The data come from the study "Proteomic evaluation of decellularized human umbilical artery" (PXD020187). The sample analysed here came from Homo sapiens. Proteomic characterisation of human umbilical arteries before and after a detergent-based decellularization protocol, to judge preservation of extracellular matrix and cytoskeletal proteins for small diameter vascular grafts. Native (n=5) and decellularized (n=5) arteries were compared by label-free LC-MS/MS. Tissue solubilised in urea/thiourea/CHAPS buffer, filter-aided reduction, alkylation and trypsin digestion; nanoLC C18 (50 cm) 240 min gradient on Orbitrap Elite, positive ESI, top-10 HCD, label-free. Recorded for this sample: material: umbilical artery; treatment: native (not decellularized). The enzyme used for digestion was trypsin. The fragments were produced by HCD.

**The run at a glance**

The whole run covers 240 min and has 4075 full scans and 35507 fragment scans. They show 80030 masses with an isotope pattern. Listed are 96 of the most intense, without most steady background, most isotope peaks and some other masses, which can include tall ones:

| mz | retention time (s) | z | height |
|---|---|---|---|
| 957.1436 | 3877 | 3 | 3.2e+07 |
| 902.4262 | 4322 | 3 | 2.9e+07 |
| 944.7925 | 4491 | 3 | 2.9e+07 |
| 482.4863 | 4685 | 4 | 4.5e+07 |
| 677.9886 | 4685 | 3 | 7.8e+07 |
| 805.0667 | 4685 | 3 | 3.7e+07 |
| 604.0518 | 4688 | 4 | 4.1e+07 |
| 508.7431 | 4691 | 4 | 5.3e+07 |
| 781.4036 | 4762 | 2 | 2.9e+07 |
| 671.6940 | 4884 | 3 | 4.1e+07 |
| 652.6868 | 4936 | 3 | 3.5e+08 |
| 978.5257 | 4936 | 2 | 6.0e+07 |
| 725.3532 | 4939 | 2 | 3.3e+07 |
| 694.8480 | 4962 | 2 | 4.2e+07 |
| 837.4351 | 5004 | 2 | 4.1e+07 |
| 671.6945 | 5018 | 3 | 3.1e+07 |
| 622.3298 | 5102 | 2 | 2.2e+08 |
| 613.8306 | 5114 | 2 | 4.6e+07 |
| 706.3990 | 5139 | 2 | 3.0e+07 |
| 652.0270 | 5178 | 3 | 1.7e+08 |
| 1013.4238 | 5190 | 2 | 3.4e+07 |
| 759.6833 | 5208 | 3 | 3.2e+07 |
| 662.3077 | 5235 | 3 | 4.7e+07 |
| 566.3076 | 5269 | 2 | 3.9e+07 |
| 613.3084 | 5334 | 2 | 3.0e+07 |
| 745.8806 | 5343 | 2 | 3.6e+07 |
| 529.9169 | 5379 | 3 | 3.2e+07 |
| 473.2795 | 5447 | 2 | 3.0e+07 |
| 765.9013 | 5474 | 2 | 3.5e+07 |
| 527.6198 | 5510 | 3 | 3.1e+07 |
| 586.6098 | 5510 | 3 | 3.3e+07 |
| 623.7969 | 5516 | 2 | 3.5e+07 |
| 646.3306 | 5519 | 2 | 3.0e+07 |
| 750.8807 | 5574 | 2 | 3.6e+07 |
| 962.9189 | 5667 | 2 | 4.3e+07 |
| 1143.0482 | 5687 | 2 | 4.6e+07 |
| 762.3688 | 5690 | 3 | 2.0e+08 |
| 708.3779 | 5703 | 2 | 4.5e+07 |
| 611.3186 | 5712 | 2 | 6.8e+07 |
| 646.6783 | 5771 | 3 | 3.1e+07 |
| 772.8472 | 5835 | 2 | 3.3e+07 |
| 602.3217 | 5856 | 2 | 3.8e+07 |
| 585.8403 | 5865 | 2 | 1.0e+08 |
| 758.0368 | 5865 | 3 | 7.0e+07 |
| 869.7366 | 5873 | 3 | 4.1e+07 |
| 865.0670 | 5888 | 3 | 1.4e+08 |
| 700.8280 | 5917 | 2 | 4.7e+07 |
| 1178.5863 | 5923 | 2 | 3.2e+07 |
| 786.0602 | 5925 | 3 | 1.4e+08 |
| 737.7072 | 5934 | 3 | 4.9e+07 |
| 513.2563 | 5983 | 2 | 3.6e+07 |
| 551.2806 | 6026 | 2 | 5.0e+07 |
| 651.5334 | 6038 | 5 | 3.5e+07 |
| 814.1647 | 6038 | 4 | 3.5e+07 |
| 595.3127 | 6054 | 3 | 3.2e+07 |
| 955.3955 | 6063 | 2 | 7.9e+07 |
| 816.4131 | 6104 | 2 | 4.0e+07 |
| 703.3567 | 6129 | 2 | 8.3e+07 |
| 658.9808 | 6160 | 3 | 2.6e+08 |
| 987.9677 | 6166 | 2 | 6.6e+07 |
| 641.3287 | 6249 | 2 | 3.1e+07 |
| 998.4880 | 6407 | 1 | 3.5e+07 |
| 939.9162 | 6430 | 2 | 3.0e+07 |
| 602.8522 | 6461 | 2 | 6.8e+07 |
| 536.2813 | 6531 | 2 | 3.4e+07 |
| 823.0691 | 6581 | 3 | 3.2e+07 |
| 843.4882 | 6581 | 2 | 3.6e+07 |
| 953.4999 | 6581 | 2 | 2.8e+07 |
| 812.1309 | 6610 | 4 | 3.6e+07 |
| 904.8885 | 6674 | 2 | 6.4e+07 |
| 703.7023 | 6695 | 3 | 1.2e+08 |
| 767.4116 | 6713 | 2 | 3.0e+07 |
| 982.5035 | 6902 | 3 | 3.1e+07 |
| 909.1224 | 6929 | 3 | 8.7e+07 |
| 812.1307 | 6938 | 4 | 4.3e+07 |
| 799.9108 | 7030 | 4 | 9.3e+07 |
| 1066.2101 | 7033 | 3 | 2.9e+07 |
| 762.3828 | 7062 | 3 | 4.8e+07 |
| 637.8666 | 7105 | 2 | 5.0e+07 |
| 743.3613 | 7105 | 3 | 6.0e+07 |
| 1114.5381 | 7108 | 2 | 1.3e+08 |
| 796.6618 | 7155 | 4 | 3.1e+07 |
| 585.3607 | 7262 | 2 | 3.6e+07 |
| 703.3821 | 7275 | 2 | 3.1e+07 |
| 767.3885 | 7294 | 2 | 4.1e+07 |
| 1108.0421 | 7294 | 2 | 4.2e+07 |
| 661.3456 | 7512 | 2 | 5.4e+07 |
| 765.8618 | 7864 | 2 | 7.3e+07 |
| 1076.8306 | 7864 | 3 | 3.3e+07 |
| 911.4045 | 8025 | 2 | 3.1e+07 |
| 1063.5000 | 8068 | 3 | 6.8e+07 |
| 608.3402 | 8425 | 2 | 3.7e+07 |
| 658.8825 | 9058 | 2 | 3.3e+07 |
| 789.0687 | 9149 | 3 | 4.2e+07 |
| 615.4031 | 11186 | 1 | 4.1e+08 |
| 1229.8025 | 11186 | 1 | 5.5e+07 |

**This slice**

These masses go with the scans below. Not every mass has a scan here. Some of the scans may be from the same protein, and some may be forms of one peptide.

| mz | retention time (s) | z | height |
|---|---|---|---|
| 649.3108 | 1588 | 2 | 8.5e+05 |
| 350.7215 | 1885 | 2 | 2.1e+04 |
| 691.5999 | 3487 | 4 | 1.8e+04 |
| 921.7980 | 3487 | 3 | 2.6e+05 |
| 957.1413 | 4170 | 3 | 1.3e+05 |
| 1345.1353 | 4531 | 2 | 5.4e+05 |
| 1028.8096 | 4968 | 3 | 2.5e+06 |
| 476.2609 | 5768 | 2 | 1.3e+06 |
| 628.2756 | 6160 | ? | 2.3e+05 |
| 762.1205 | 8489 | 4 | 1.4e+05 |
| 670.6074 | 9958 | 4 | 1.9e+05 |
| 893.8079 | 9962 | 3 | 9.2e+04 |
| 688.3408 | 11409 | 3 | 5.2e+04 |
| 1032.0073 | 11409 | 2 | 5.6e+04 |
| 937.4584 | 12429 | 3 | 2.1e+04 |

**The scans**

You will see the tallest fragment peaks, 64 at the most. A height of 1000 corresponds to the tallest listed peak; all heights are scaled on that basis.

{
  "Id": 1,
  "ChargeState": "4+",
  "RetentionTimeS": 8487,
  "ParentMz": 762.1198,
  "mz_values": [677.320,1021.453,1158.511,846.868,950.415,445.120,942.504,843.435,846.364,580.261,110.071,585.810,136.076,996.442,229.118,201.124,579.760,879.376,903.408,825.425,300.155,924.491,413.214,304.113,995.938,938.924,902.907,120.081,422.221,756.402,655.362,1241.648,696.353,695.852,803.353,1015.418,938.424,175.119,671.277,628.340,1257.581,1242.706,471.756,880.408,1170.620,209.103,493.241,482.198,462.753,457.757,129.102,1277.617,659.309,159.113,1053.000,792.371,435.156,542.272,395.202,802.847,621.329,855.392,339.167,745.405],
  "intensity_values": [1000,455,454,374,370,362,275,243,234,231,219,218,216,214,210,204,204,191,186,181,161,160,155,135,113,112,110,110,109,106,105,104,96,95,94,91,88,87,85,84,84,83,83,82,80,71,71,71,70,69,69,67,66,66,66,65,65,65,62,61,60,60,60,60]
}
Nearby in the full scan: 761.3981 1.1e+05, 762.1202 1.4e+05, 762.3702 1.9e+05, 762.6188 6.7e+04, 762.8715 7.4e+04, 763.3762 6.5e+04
Identified fragments: y1 = 175.12, y5 = 493.24, y6 = 580.26, y7 = 677.32, y7++ = 339.17, y9 = 879.38, y10 = 950.42, y11 = 1021.45, y12 = 1158.51, y12++ = 579.76, y13 = 1257.58, y16++ = 802.85, y17++ = 846.36, y18++ = 902.91, y19++ = 938.42, y20++ = 995.94, b3 = 395.20, b4 = 542.27, b5 = 655.36, b6 = 756.40, b7 = 843.44, b7++ = 422.22, b8 = 942.50, b8++ = 471.76, b10 = 1170.62, b10++ = 585.81, b11 = 1241.65, b11++ = 621.33, y7-H2O = 659.31, b7-H2O = 825.43, b7-H2O++ = 413.21, b8-H2O = 924.49, b8-H2O++ = 462.75, int(LS) = 201.12, int(HA) = 209.10, int(LD) = 229.12, int(LDA) = 300.16, int(STD) = 304.11, int(STDM) = 435.16, H immonium = 110.07, F immonium = 120.08, y16++ iso1 = 803.35, y17++ iso1 = 846.87, y18++ iso1 = 903.41, y19++ iso1 = 938.92, y20++ iso1 = 996.44
Peptide candidates:
- KHEFLTSVLDALSTDMVHAASDPSSSSGR (prob. 0.99)
Protein: SPARC-related modular calcium-binding protein 2 (SMOC2, Q9H3U7)

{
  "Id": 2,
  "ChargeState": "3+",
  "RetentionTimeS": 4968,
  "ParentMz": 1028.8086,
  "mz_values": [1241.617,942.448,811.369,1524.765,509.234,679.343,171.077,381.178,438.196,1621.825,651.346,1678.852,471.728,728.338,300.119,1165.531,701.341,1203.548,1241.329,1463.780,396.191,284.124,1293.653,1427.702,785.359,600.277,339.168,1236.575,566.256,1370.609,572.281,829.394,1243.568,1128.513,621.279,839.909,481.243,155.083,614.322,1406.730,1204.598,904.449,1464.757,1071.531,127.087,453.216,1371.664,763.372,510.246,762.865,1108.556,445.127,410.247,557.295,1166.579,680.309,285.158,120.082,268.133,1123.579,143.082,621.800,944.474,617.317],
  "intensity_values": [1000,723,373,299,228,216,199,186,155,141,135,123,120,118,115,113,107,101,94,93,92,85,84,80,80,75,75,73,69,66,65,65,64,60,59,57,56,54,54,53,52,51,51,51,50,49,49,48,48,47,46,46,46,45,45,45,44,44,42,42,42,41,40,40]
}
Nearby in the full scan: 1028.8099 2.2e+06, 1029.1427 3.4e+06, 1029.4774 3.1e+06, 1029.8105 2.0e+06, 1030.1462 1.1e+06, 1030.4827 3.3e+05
Identified fragments: y7 = 701.34, y9 = 829.39, y10 = 942.45, y10++ = 471.73, y12 = 1128.51, y13++ = 621.28, y14 = 1370.61, y17++ = 811.37, y25++ = 1203.55, b8 = 679.34, a8 = 651.35, int(PGE) = 284.12, int(GEP[Oxidation]) = 300.12, int(PP[Oxidation]GA) = 339.17, int(P[Oxidation]GPP[Oxidation]) = 381.18, int(P[Oxidation]GPQ) = 396.19, int(P[Oxidation]GPP[Oxidation]G) = 438.20, int(P[Oxidation]GPP[Oxidation]GA) = 509.23, int(P[Oxidation]GPQGF) = 600.28, F immonium = 120.08
Peptide candidates:
- GLP[Oxidation]GPP[Oxidation]GAP[Oxidation]GPQGFQGPPGEP[Oxidation]GEP[Oxidation]GASGPMGPR (prob. 0.35)
Protein: Collagen alpha-1(I) chain (COL1A1, P02452), if the peptide is right

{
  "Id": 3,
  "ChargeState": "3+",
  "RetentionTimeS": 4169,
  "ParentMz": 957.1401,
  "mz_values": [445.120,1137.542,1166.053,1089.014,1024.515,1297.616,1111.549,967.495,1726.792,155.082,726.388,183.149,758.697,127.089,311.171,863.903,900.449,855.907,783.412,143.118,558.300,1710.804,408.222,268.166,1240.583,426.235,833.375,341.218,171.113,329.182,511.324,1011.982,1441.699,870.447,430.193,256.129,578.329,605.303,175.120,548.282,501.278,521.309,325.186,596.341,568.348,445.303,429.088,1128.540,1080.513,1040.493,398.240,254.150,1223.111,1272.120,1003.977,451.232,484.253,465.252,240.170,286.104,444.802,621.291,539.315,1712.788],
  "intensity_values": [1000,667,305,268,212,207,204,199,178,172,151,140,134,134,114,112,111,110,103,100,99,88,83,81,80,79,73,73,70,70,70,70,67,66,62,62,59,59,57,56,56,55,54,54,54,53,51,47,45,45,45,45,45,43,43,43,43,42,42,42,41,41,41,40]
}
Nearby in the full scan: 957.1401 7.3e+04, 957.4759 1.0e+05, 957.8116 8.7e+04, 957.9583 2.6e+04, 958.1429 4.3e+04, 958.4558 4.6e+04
Identified fragments: y1 = 175.12, y5 = 501.28, y6 = 558.30, y8 = 726.39, y9 = 783.41, y10 = 870.45, y11 = 967.50, y11++ = 484.25, y12 = 1024.52, y13 = 1111.55, y14 = 1240.58, y15 = 1297.62, y19 = 1710.80, y19++ = 855.91, y23++ = 1003.98, y25++ = 1089.01, y26++ = 1137.54, y27++ = 1166.05, b2 = 171.11, b4 = 329.18, b5 = 426.24, b6 = 539.32, b7 = 596.34, y26-H2O++ = 1128.54, b3-H2O = 254.15, b4-H2O = 311.17, b5-H2O = 408.22, b6-H2O = 521.31, b7-H2O = 578.33, a2 = 143.12, a5 = 398.24, a6 = 511.32, a7 = 568.35, int(GP) = 155.08, int(TGP) = 256.13, int(GPI) = 268.17, int(P[Oxidation]GD) = 286.10, int(GPIG) = 325.19, int(DKGE) = 430.19
Peptide candidates:
- GLTGPIGPP[Oxidation]GPAGAP[Oxidation]GDKGESGPSGPAGPTGAR (prob. 0.50)
- GLTGPIGPPGP[Oxidation]AGAP[Oxidation]GDKGESGPSGPAGPTGAR (prob. 0.25)
Protein: Collagen alpha-1(I) chain (COL1A1, P02452), if the peptide is right

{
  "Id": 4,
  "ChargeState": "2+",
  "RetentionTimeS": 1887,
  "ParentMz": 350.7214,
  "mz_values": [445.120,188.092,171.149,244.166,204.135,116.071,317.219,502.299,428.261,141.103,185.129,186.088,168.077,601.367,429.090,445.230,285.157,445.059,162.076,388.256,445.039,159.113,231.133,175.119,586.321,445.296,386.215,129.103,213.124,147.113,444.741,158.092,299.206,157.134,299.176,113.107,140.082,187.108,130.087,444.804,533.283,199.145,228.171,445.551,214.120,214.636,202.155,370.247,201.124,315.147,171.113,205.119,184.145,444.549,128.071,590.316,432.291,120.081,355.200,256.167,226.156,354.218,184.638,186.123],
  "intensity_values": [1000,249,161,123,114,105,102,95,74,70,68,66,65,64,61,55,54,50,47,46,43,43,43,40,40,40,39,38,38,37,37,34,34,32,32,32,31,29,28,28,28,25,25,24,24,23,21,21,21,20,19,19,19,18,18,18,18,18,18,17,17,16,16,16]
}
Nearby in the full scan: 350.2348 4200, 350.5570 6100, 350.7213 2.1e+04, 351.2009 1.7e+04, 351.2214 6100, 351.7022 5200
Identified fragments: y1 = 147.11, y2 = 204.14, y3 = 317.22, y4 = 388.26, y5 = 502.30, y6 = 601.37, b2 = 199.15, y1-H2O = 129.10, y1-NH3 = 130.09, y2-H2O = 186.12, y2-NH3 = 187.11, y3-H2O = 299.21, y4-H2O = 370.25, a2 = 171.15
Peptide candidates:
- VVNALGK (prob. 0.99)
Protein: LIM and senescent cell antigen-like-containing domain protein 2 (LIMS2, Q7Z4I7) (or a close relative)

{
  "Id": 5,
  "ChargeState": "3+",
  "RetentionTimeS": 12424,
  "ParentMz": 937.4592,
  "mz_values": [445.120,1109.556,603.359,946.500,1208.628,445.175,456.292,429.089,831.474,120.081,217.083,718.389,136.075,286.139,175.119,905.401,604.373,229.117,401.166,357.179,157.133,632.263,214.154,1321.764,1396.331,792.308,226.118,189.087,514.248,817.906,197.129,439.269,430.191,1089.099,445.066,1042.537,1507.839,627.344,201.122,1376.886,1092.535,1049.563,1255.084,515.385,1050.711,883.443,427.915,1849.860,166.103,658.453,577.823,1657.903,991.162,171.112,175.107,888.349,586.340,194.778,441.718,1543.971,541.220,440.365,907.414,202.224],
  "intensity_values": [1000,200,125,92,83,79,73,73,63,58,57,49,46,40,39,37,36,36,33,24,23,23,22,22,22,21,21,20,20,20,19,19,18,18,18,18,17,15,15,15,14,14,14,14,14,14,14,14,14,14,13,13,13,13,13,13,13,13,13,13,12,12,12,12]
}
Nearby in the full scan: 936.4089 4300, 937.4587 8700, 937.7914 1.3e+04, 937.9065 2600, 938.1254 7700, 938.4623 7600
Identified fragments: y1 = 175.12, y4 = 456.29, y5 = 603.36, y6 = 718.39, y7 = 831.47, y8 = 946.50, y9 = 1109.56, y10 = 1208.63, b2 = 217.08, b4 = 430.19, b6 = 632.26, y4-NH3 = 439.27, y5-NH3 = 586.34, y9-NH3 = 1092.54, b8-NH3 = 888.35, a2 = 189.09, int(LDG) = 286.14, int(GLDA) = 357.18, int(DGLD) = 401.17, F immonium = 120.08, Y immonium = 136.08
Peptide candidates:
- SEVNSDC[Carbamidomethyl]LLDGLDALVYDLDFPALR (prob. 0.90)
Protein: Rho-associated protein kinase 1 (ROCK1, Q13464)

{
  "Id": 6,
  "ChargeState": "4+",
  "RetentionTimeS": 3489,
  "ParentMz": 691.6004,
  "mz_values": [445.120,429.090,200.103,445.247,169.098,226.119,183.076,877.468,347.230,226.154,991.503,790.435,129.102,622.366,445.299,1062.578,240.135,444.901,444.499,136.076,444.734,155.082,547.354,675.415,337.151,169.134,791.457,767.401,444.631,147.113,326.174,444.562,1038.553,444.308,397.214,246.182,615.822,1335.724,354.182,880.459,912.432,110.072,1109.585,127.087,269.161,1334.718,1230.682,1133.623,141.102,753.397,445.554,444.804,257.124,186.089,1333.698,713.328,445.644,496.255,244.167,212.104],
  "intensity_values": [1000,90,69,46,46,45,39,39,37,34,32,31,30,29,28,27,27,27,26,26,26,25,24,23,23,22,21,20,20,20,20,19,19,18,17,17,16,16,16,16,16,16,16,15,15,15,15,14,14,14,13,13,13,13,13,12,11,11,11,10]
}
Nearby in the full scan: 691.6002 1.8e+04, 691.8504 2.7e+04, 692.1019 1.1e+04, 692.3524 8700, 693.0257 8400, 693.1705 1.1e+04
Identified fragments: y1 = 147.11, y2 = 246.18, y3 = 347.23, y5 = 547.35, y6 = 675.42, y7 = 790.44, y8 = 877.47, y9 = 991.50, y12++ = 615.82, b2 = 200.10, b3 = 257.12, b4 = 354.18, b6 = 496.26, b14 = 1333.70, y1-H2O = 129.10, b2-NH3 = 183.08, b4-NH3 = 337.15
Peptide candidates:
- AQGPAASAEEPKPVEAPAANSDQTVTVK (prob. 0.99)
Protein: Brain acid soluble protein 1 (BASP1, P80723)

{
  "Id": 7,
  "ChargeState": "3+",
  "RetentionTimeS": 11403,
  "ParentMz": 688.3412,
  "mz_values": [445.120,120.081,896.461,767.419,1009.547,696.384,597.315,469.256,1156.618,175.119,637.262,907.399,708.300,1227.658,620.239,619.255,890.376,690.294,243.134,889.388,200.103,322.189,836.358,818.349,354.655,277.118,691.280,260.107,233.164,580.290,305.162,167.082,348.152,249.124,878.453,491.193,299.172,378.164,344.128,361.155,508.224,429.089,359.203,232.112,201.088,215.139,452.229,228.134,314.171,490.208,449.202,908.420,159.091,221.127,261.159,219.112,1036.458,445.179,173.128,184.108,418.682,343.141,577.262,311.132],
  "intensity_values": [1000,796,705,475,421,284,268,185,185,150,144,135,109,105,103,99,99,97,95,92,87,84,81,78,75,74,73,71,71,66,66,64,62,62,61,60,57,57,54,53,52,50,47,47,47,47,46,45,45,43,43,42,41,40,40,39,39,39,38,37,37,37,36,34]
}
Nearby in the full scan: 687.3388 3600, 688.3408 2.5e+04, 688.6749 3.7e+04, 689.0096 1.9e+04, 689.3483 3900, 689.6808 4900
Identified fragments: y1 = 175.12, y2 = 322.19, y3 = 469.26, y4 = 597.32, y5 = 696.38, y6 = 767.42, y7 = 896.46, y8 = 1009.55, y9 = 1156.62, y10 = 1227.66, b2 = 260.11, b3 = 361.16, b4 = 508.22, b5 = 637.26, b6 = 708.30, b7 = 836.36, b8 = 907.40, y2-NH3 = 305.16, y3-NH3 = 452.23, y4-NH3 = 580.29, y7-H2O = 878.45, b3-H2O = 343.14, b3-NH3 = 344.13, b4-H2O = 490.21, b4-NH3 = 491.19, b5-H2O = 619.26, b5-NH3 = 620.24, b6-H2O = 690.29, b6-NH3 = 691.28, b7-H2O = 818.35, b8-H2O = 889.39, b8-NH3 = 890.38, b9-H2O = 1036.46, a2 = 232.11, int(AQ) = 200.10, int(EA) = 201.09, int(LE-CO) = 215.14, int(AF) = 219.11, int(TF-CO) = 221.13, int(VQ) = 228.13, int(FL-CO) = 233.16, int(LE) = 243.13, int(TF) = 249.12, int(FL) = 261.16, int(FE) = 277.12, int(AVQ) = 299.17, int(LEA) = 314.17, int(TFE) = 378.16, int(TFEA) = 449.20, F immonium = 120.08
Peptide candidates:
- QMTFEAQAFLEAVQFFR (prob. 0.99)
Protein: Protein Niban 1 (NIBAN1, Q9BZQ8)

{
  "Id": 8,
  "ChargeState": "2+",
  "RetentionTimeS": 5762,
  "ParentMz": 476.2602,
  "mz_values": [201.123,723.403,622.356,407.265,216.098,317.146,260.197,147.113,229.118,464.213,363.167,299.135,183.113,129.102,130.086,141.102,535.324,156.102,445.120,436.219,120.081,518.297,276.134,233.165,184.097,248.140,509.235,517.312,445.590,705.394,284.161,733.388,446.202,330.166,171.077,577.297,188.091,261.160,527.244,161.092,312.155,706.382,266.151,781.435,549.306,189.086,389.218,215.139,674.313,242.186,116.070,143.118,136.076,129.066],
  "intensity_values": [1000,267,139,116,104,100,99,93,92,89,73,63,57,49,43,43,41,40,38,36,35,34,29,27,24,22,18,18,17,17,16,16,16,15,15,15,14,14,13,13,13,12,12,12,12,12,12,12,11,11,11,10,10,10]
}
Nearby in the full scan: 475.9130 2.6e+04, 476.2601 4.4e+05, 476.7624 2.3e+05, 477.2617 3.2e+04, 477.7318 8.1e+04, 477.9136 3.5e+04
Identified fragments: y1 = 147.11, y2 = 260.20, y3 = 407.27, y4 = 535.32, y5 = 622.36, y6 = 723.40, b2 = 229.12, b3 = 330.17, y1-H2O = 129.10, y1-NH3 = 130.09, y2-H2O = 242.19, y4-H2O = 517.31, y4-NH3 = 518.30, y6-H2O = 705.39, y6-NH3 = 706.38, b3-H2O = 312.16, b5-H2O = 527.24, b6-H2O = 674.31, a2 = 201.12, int(TS-CO) = 161.09, int(TS-H2O) = 171.08, int(TS) = 189.09, int(LT) = 215.14, int(SQ) = 216.10, int(FL-CO) = 233.17, int(QF-CO) = 248.14, int(FL) = 261.16, int(QF) = 276.13, int(TSQ-H2O) = 299.14, int(TSQ) = 317.15, int(SQF) = 363.17, int(QFL) = 389.22, int(TSQF) = 464.21, F immonium = 120.08
Peptide candidates:
- DLTSQFLK (prob. 0.99)
Protein: Protein Niban 1 (NIBAN1, Q9BZQ8)

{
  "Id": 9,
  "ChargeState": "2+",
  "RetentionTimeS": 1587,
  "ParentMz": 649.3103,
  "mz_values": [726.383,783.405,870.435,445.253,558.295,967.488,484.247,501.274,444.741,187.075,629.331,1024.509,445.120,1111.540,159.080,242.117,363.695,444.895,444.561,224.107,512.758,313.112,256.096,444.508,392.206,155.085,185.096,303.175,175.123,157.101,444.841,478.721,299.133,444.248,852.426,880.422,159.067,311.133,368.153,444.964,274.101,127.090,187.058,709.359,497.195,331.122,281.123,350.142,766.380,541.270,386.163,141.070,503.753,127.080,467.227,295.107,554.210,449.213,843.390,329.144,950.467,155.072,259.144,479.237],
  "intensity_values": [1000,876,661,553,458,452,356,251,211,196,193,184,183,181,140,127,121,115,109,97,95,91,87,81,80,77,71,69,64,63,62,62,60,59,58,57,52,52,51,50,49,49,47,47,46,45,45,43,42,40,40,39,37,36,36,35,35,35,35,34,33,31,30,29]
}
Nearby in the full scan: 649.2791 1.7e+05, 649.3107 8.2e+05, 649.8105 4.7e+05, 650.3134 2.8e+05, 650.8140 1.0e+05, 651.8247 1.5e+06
Identified fragments: y3 = 303.18, y5 = 501.27, y6 = 558.30, y7 = 629.33, y8 = 726.38, y8++ = 363.70, y9 = 783.41, y9++ = 392.21, y10 = 870.44, y11 = 967.49, y11++ = 484.25, y12 = 1024.51, y12++ = 512.76, y13 = 1111.54, b3 = 274.10, b4 = 331.12, y6-NH3 = 541.27, y8-NH3 = 709.36, y9-NH3 = 766.38, y10-H2O = 852.43, y11-NH3 = 950.47, y12-H2O++ = 503.75, b4-H2O = 313.11, b6-H2O = 497.20, b7-H2O = 554.21, int(GPSG) = 299.13, int(SGPS) = 329.14
Peptide candidates:
- GESGPSGPAGPTGAR (prob. 0.99)
Protein: Collagen alpha-1(I) chain (COL1A1, P02452)

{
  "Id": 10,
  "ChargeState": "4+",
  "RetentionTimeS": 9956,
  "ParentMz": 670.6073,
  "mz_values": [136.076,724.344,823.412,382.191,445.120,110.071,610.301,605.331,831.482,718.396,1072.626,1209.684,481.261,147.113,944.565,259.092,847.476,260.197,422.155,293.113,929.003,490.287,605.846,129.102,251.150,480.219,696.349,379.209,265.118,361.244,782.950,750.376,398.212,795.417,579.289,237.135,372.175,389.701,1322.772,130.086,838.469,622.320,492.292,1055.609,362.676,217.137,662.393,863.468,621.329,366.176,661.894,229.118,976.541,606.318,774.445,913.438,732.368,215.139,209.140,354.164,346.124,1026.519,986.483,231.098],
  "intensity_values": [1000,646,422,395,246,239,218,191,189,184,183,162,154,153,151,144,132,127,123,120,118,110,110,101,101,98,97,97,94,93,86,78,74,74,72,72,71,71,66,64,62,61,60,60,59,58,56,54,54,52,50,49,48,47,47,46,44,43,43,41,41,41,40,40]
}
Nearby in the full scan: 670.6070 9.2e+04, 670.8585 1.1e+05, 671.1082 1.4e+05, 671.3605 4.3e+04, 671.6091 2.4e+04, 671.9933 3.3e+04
Identified fragments: y1 = 147.11, y2 = 260.20, y3 = 361.24, y4 = 490.29, y6 = 718.40, y7 = 831.48, y8 = 944.57, y9 = 1072.63, y10 = 1209.68, y11 = 1322.77, y11++ = 661.89, y13++ = 782.95, y14++ = 847.48, y15++ = 929.00, b3 = 382.19, b4 = 481.26, b5 = 610.30, b6 = 724.34, b6++ = 362.68, b7 = 823.41, b8 = 986.48, b14+++ = 579.29, y1-H2O = 129.10, y1-NH3 = 130.09, y4-NH3++ = 237.14, y13-NH3++ = 774.45, y14-H2O++ = 838.47, b6-NH3++ = 354.16, a2 = 217.14, a6 = 696.35, a7 = 795.42, int(TL) = 215.14, int(VE) = 229.12, int(ET) = 231.10, int(IH) = 251.15, int(EE) = 259.09, int(YE-CO) = 265.12, int(YE) = 293.11, int(DET) = 346.12, int(HVE) = 366.18, int(EEI) = 372.18, int(LHQ) = 379.21, int(YEE) = 422.16, int(HVEN) = 480.22, int(ILHQ) = 492.29, H immonium = 110.07, Y immonium = 136.08, y11++ iso1 = 662.39
Peptide candidates:
- MIHVENVYEEILHQILLDETLK (prob. 0.99)
Protein: Protein Niban 1 (NIBAN1, Q9BZQ8)

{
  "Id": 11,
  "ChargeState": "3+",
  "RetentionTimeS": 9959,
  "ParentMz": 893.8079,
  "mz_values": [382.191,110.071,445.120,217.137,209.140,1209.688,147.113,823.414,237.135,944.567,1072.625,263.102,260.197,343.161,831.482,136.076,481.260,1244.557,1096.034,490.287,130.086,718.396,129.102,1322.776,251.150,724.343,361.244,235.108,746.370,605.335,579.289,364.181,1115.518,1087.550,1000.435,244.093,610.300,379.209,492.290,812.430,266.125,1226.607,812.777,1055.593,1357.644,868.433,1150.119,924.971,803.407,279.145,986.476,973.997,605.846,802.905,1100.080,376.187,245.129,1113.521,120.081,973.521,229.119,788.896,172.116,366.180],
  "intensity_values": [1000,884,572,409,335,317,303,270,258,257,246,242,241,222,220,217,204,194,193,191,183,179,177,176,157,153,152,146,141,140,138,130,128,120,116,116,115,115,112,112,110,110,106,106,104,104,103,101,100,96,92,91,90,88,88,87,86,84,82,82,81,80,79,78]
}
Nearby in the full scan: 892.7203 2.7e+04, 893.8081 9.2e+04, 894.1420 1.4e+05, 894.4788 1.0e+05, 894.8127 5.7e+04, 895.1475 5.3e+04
Same neutral mass as scan 10, at another charge and at about the same time. The peaks in common include that scan's y3, y4, y6, y7, y8, y9, y10 and y11.
Identified fragments: y1 = 147.11, y2 = 260.20, y3 = 361.24, y4 = 490.29, y6 = 718.40, y7 = 831.48, y8 = 944.57, y9 = 1072.63, y10 = 1209.69, y11 = 1322.78, y18++ = 1100.08, y20+++ = 812.43, b2 = 245.13, b3 = 382.19, b4 = 481.26, b5 = 610.30, b6 = 724.34, b7 = 823.41, b8 = 986.48, b9 = 1115.52, b10 = 1244.56, b11 = 1357.64, b14++ = 868.43, b15++ = 924.97, y1-H2O = 129.10, y1-NH3 = 130.09, y4-NH3++ = 237.14, y9-NH3 = 1055.59, b3-H2O = 364.18, a2 = 217.14, int(VE) = 229.12, int(EN) = 244.09, int(IH) = 251.15, int(HQ) = 266.13, int(VEN) = 343.16, int(HVE) = 366.18, int(LHQ) = 379.21, int(ILHQ) = 492.29, H immonium = 110.07, Y immonium = 136.08
Peptide candidates:
- MIHVENVYEEILHQILLDETLK (prob. 0.99)
Protein: Protein Niban 1 (NIBAN1, Q9BZQ8)

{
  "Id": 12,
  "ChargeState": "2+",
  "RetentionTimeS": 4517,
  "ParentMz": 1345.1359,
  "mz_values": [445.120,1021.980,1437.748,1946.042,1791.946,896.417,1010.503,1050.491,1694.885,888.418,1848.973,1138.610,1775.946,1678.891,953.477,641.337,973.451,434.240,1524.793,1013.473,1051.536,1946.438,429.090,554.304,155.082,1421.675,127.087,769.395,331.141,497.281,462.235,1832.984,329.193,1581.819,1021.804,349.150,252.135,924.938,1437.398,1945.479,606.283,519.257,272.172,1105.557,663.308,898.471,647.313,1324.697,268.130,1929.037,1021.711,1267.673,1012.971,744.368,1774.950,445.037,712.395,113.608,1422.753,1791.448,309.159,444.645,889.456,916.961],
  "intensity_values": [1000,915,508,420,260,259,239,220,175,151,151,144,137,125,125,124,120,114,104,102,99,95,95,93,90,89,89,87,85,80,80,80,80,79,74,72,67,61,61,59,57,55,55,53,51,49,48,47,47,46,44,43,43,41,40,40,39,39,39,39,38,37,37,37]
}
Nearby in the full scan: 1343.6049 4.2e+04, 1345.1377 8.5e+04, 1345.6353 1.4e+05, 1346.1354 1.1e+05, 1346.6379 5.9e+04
Identified fragments: y2 = 272.17, y3 = 329.19, y5 = 497.28, y6 = 554.30, y7 = 641.34, y9 = 769.40, y11 = 953.48, y12 = 1010.50, y16 = 1421.68, y20++ = 888.42, y22++ = 973.45, y23++ = 1021.98, y24++ = 1050.49, b4 = 349.15, b5 = 462.24, b7 = 647.31, b8 = 744.37, y23-H2O++ = 1012.97, y23-NH3++ = 1013.47, b4-H2O = 331.14, b10-H2O = 896.42, a5 = 434.24, int(GPP[Oxidation]) = 268.13
Peptide candidates:
- GFSGLQGPP[Oxidation]GPP[Oxidation]GSPGEQGPSGASGPAGPR (prob. 0.65)
Protein: Collagen alpha-1(I) chain (COL1A1, P02452), if the peptide is right

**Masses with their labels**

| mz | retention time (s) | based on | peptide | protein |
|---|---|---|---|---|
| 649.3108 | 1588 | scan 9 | GESGPSGPAGPTGAR | COL1A1 |
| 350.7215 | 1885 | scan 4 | VVNALGK | LIMS2 (or a close relative) |
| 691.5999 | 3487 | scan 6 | AQGPAASAEEPKPVEAPAANSDQTVTVK | BASP1 |
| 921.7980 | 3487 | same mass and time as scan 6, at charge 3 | AQGPAASAEEPKPVEAPAANSDQTVTVK | BASP1 |
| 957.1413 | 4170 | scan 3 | GLTGPIGPP[Oxidation]GPAGAP[Oxidation]GDKGESGPSGPAGPTGAR (only a guess) | COL1A1, if the peptide is right |
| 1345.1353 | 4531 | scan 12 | GFSGLQGPP[Oxidation]GPP[Oxidation]GSPGEQGPSGASGPAGPR (uncertain) | COL1A1, if the peptide is right |
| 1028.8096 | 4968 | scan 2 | GLP[Oxidation]GPP[Oxidation]GAP[Oxidation]GPQGFQGPPGEP[Oxidation]GEP[Oxidation]GASGPMGPR (only a guess) | COL1A1, if the peptide is right |
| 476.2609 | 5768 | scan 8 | DLTSQFLK | NIBAN1 |
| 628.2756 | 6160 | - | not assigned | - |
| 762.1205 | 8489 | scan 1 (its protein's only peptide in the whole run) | KHEFLTSVLDALSTDMVHAASDPSSSSGR | SMOC2 (rests on one peptide) |
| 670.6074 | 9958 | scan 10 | MIHVENVYEEILHQILLDETLK | NIBAN1 |
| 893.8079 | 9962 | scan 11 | MIHVENVYEEILHQILLDETLK | NIBAN1 |
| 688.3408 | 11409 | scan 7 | QMTFEAQAFLEAVQFFR | NIBAN1 |
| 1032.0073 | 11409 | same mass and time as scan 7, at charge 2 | QMTFEAQAFLEAVQFFR | NIBAN1 |
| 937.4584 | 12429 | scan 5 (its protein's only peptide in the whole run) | SEVNSDC[Carbamidomethyl]LLDGLDALVYDLDFPALR | ROCK1 (rests on one peptide) |

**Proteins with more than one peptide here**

- Scans 7, 8, 10 and 11: 3 peptides of Protein Niban 1 (NIBAN1, Q9BZQ8). These scans cover residues 53-60, 205-221 and 534-555 of its 928 residues.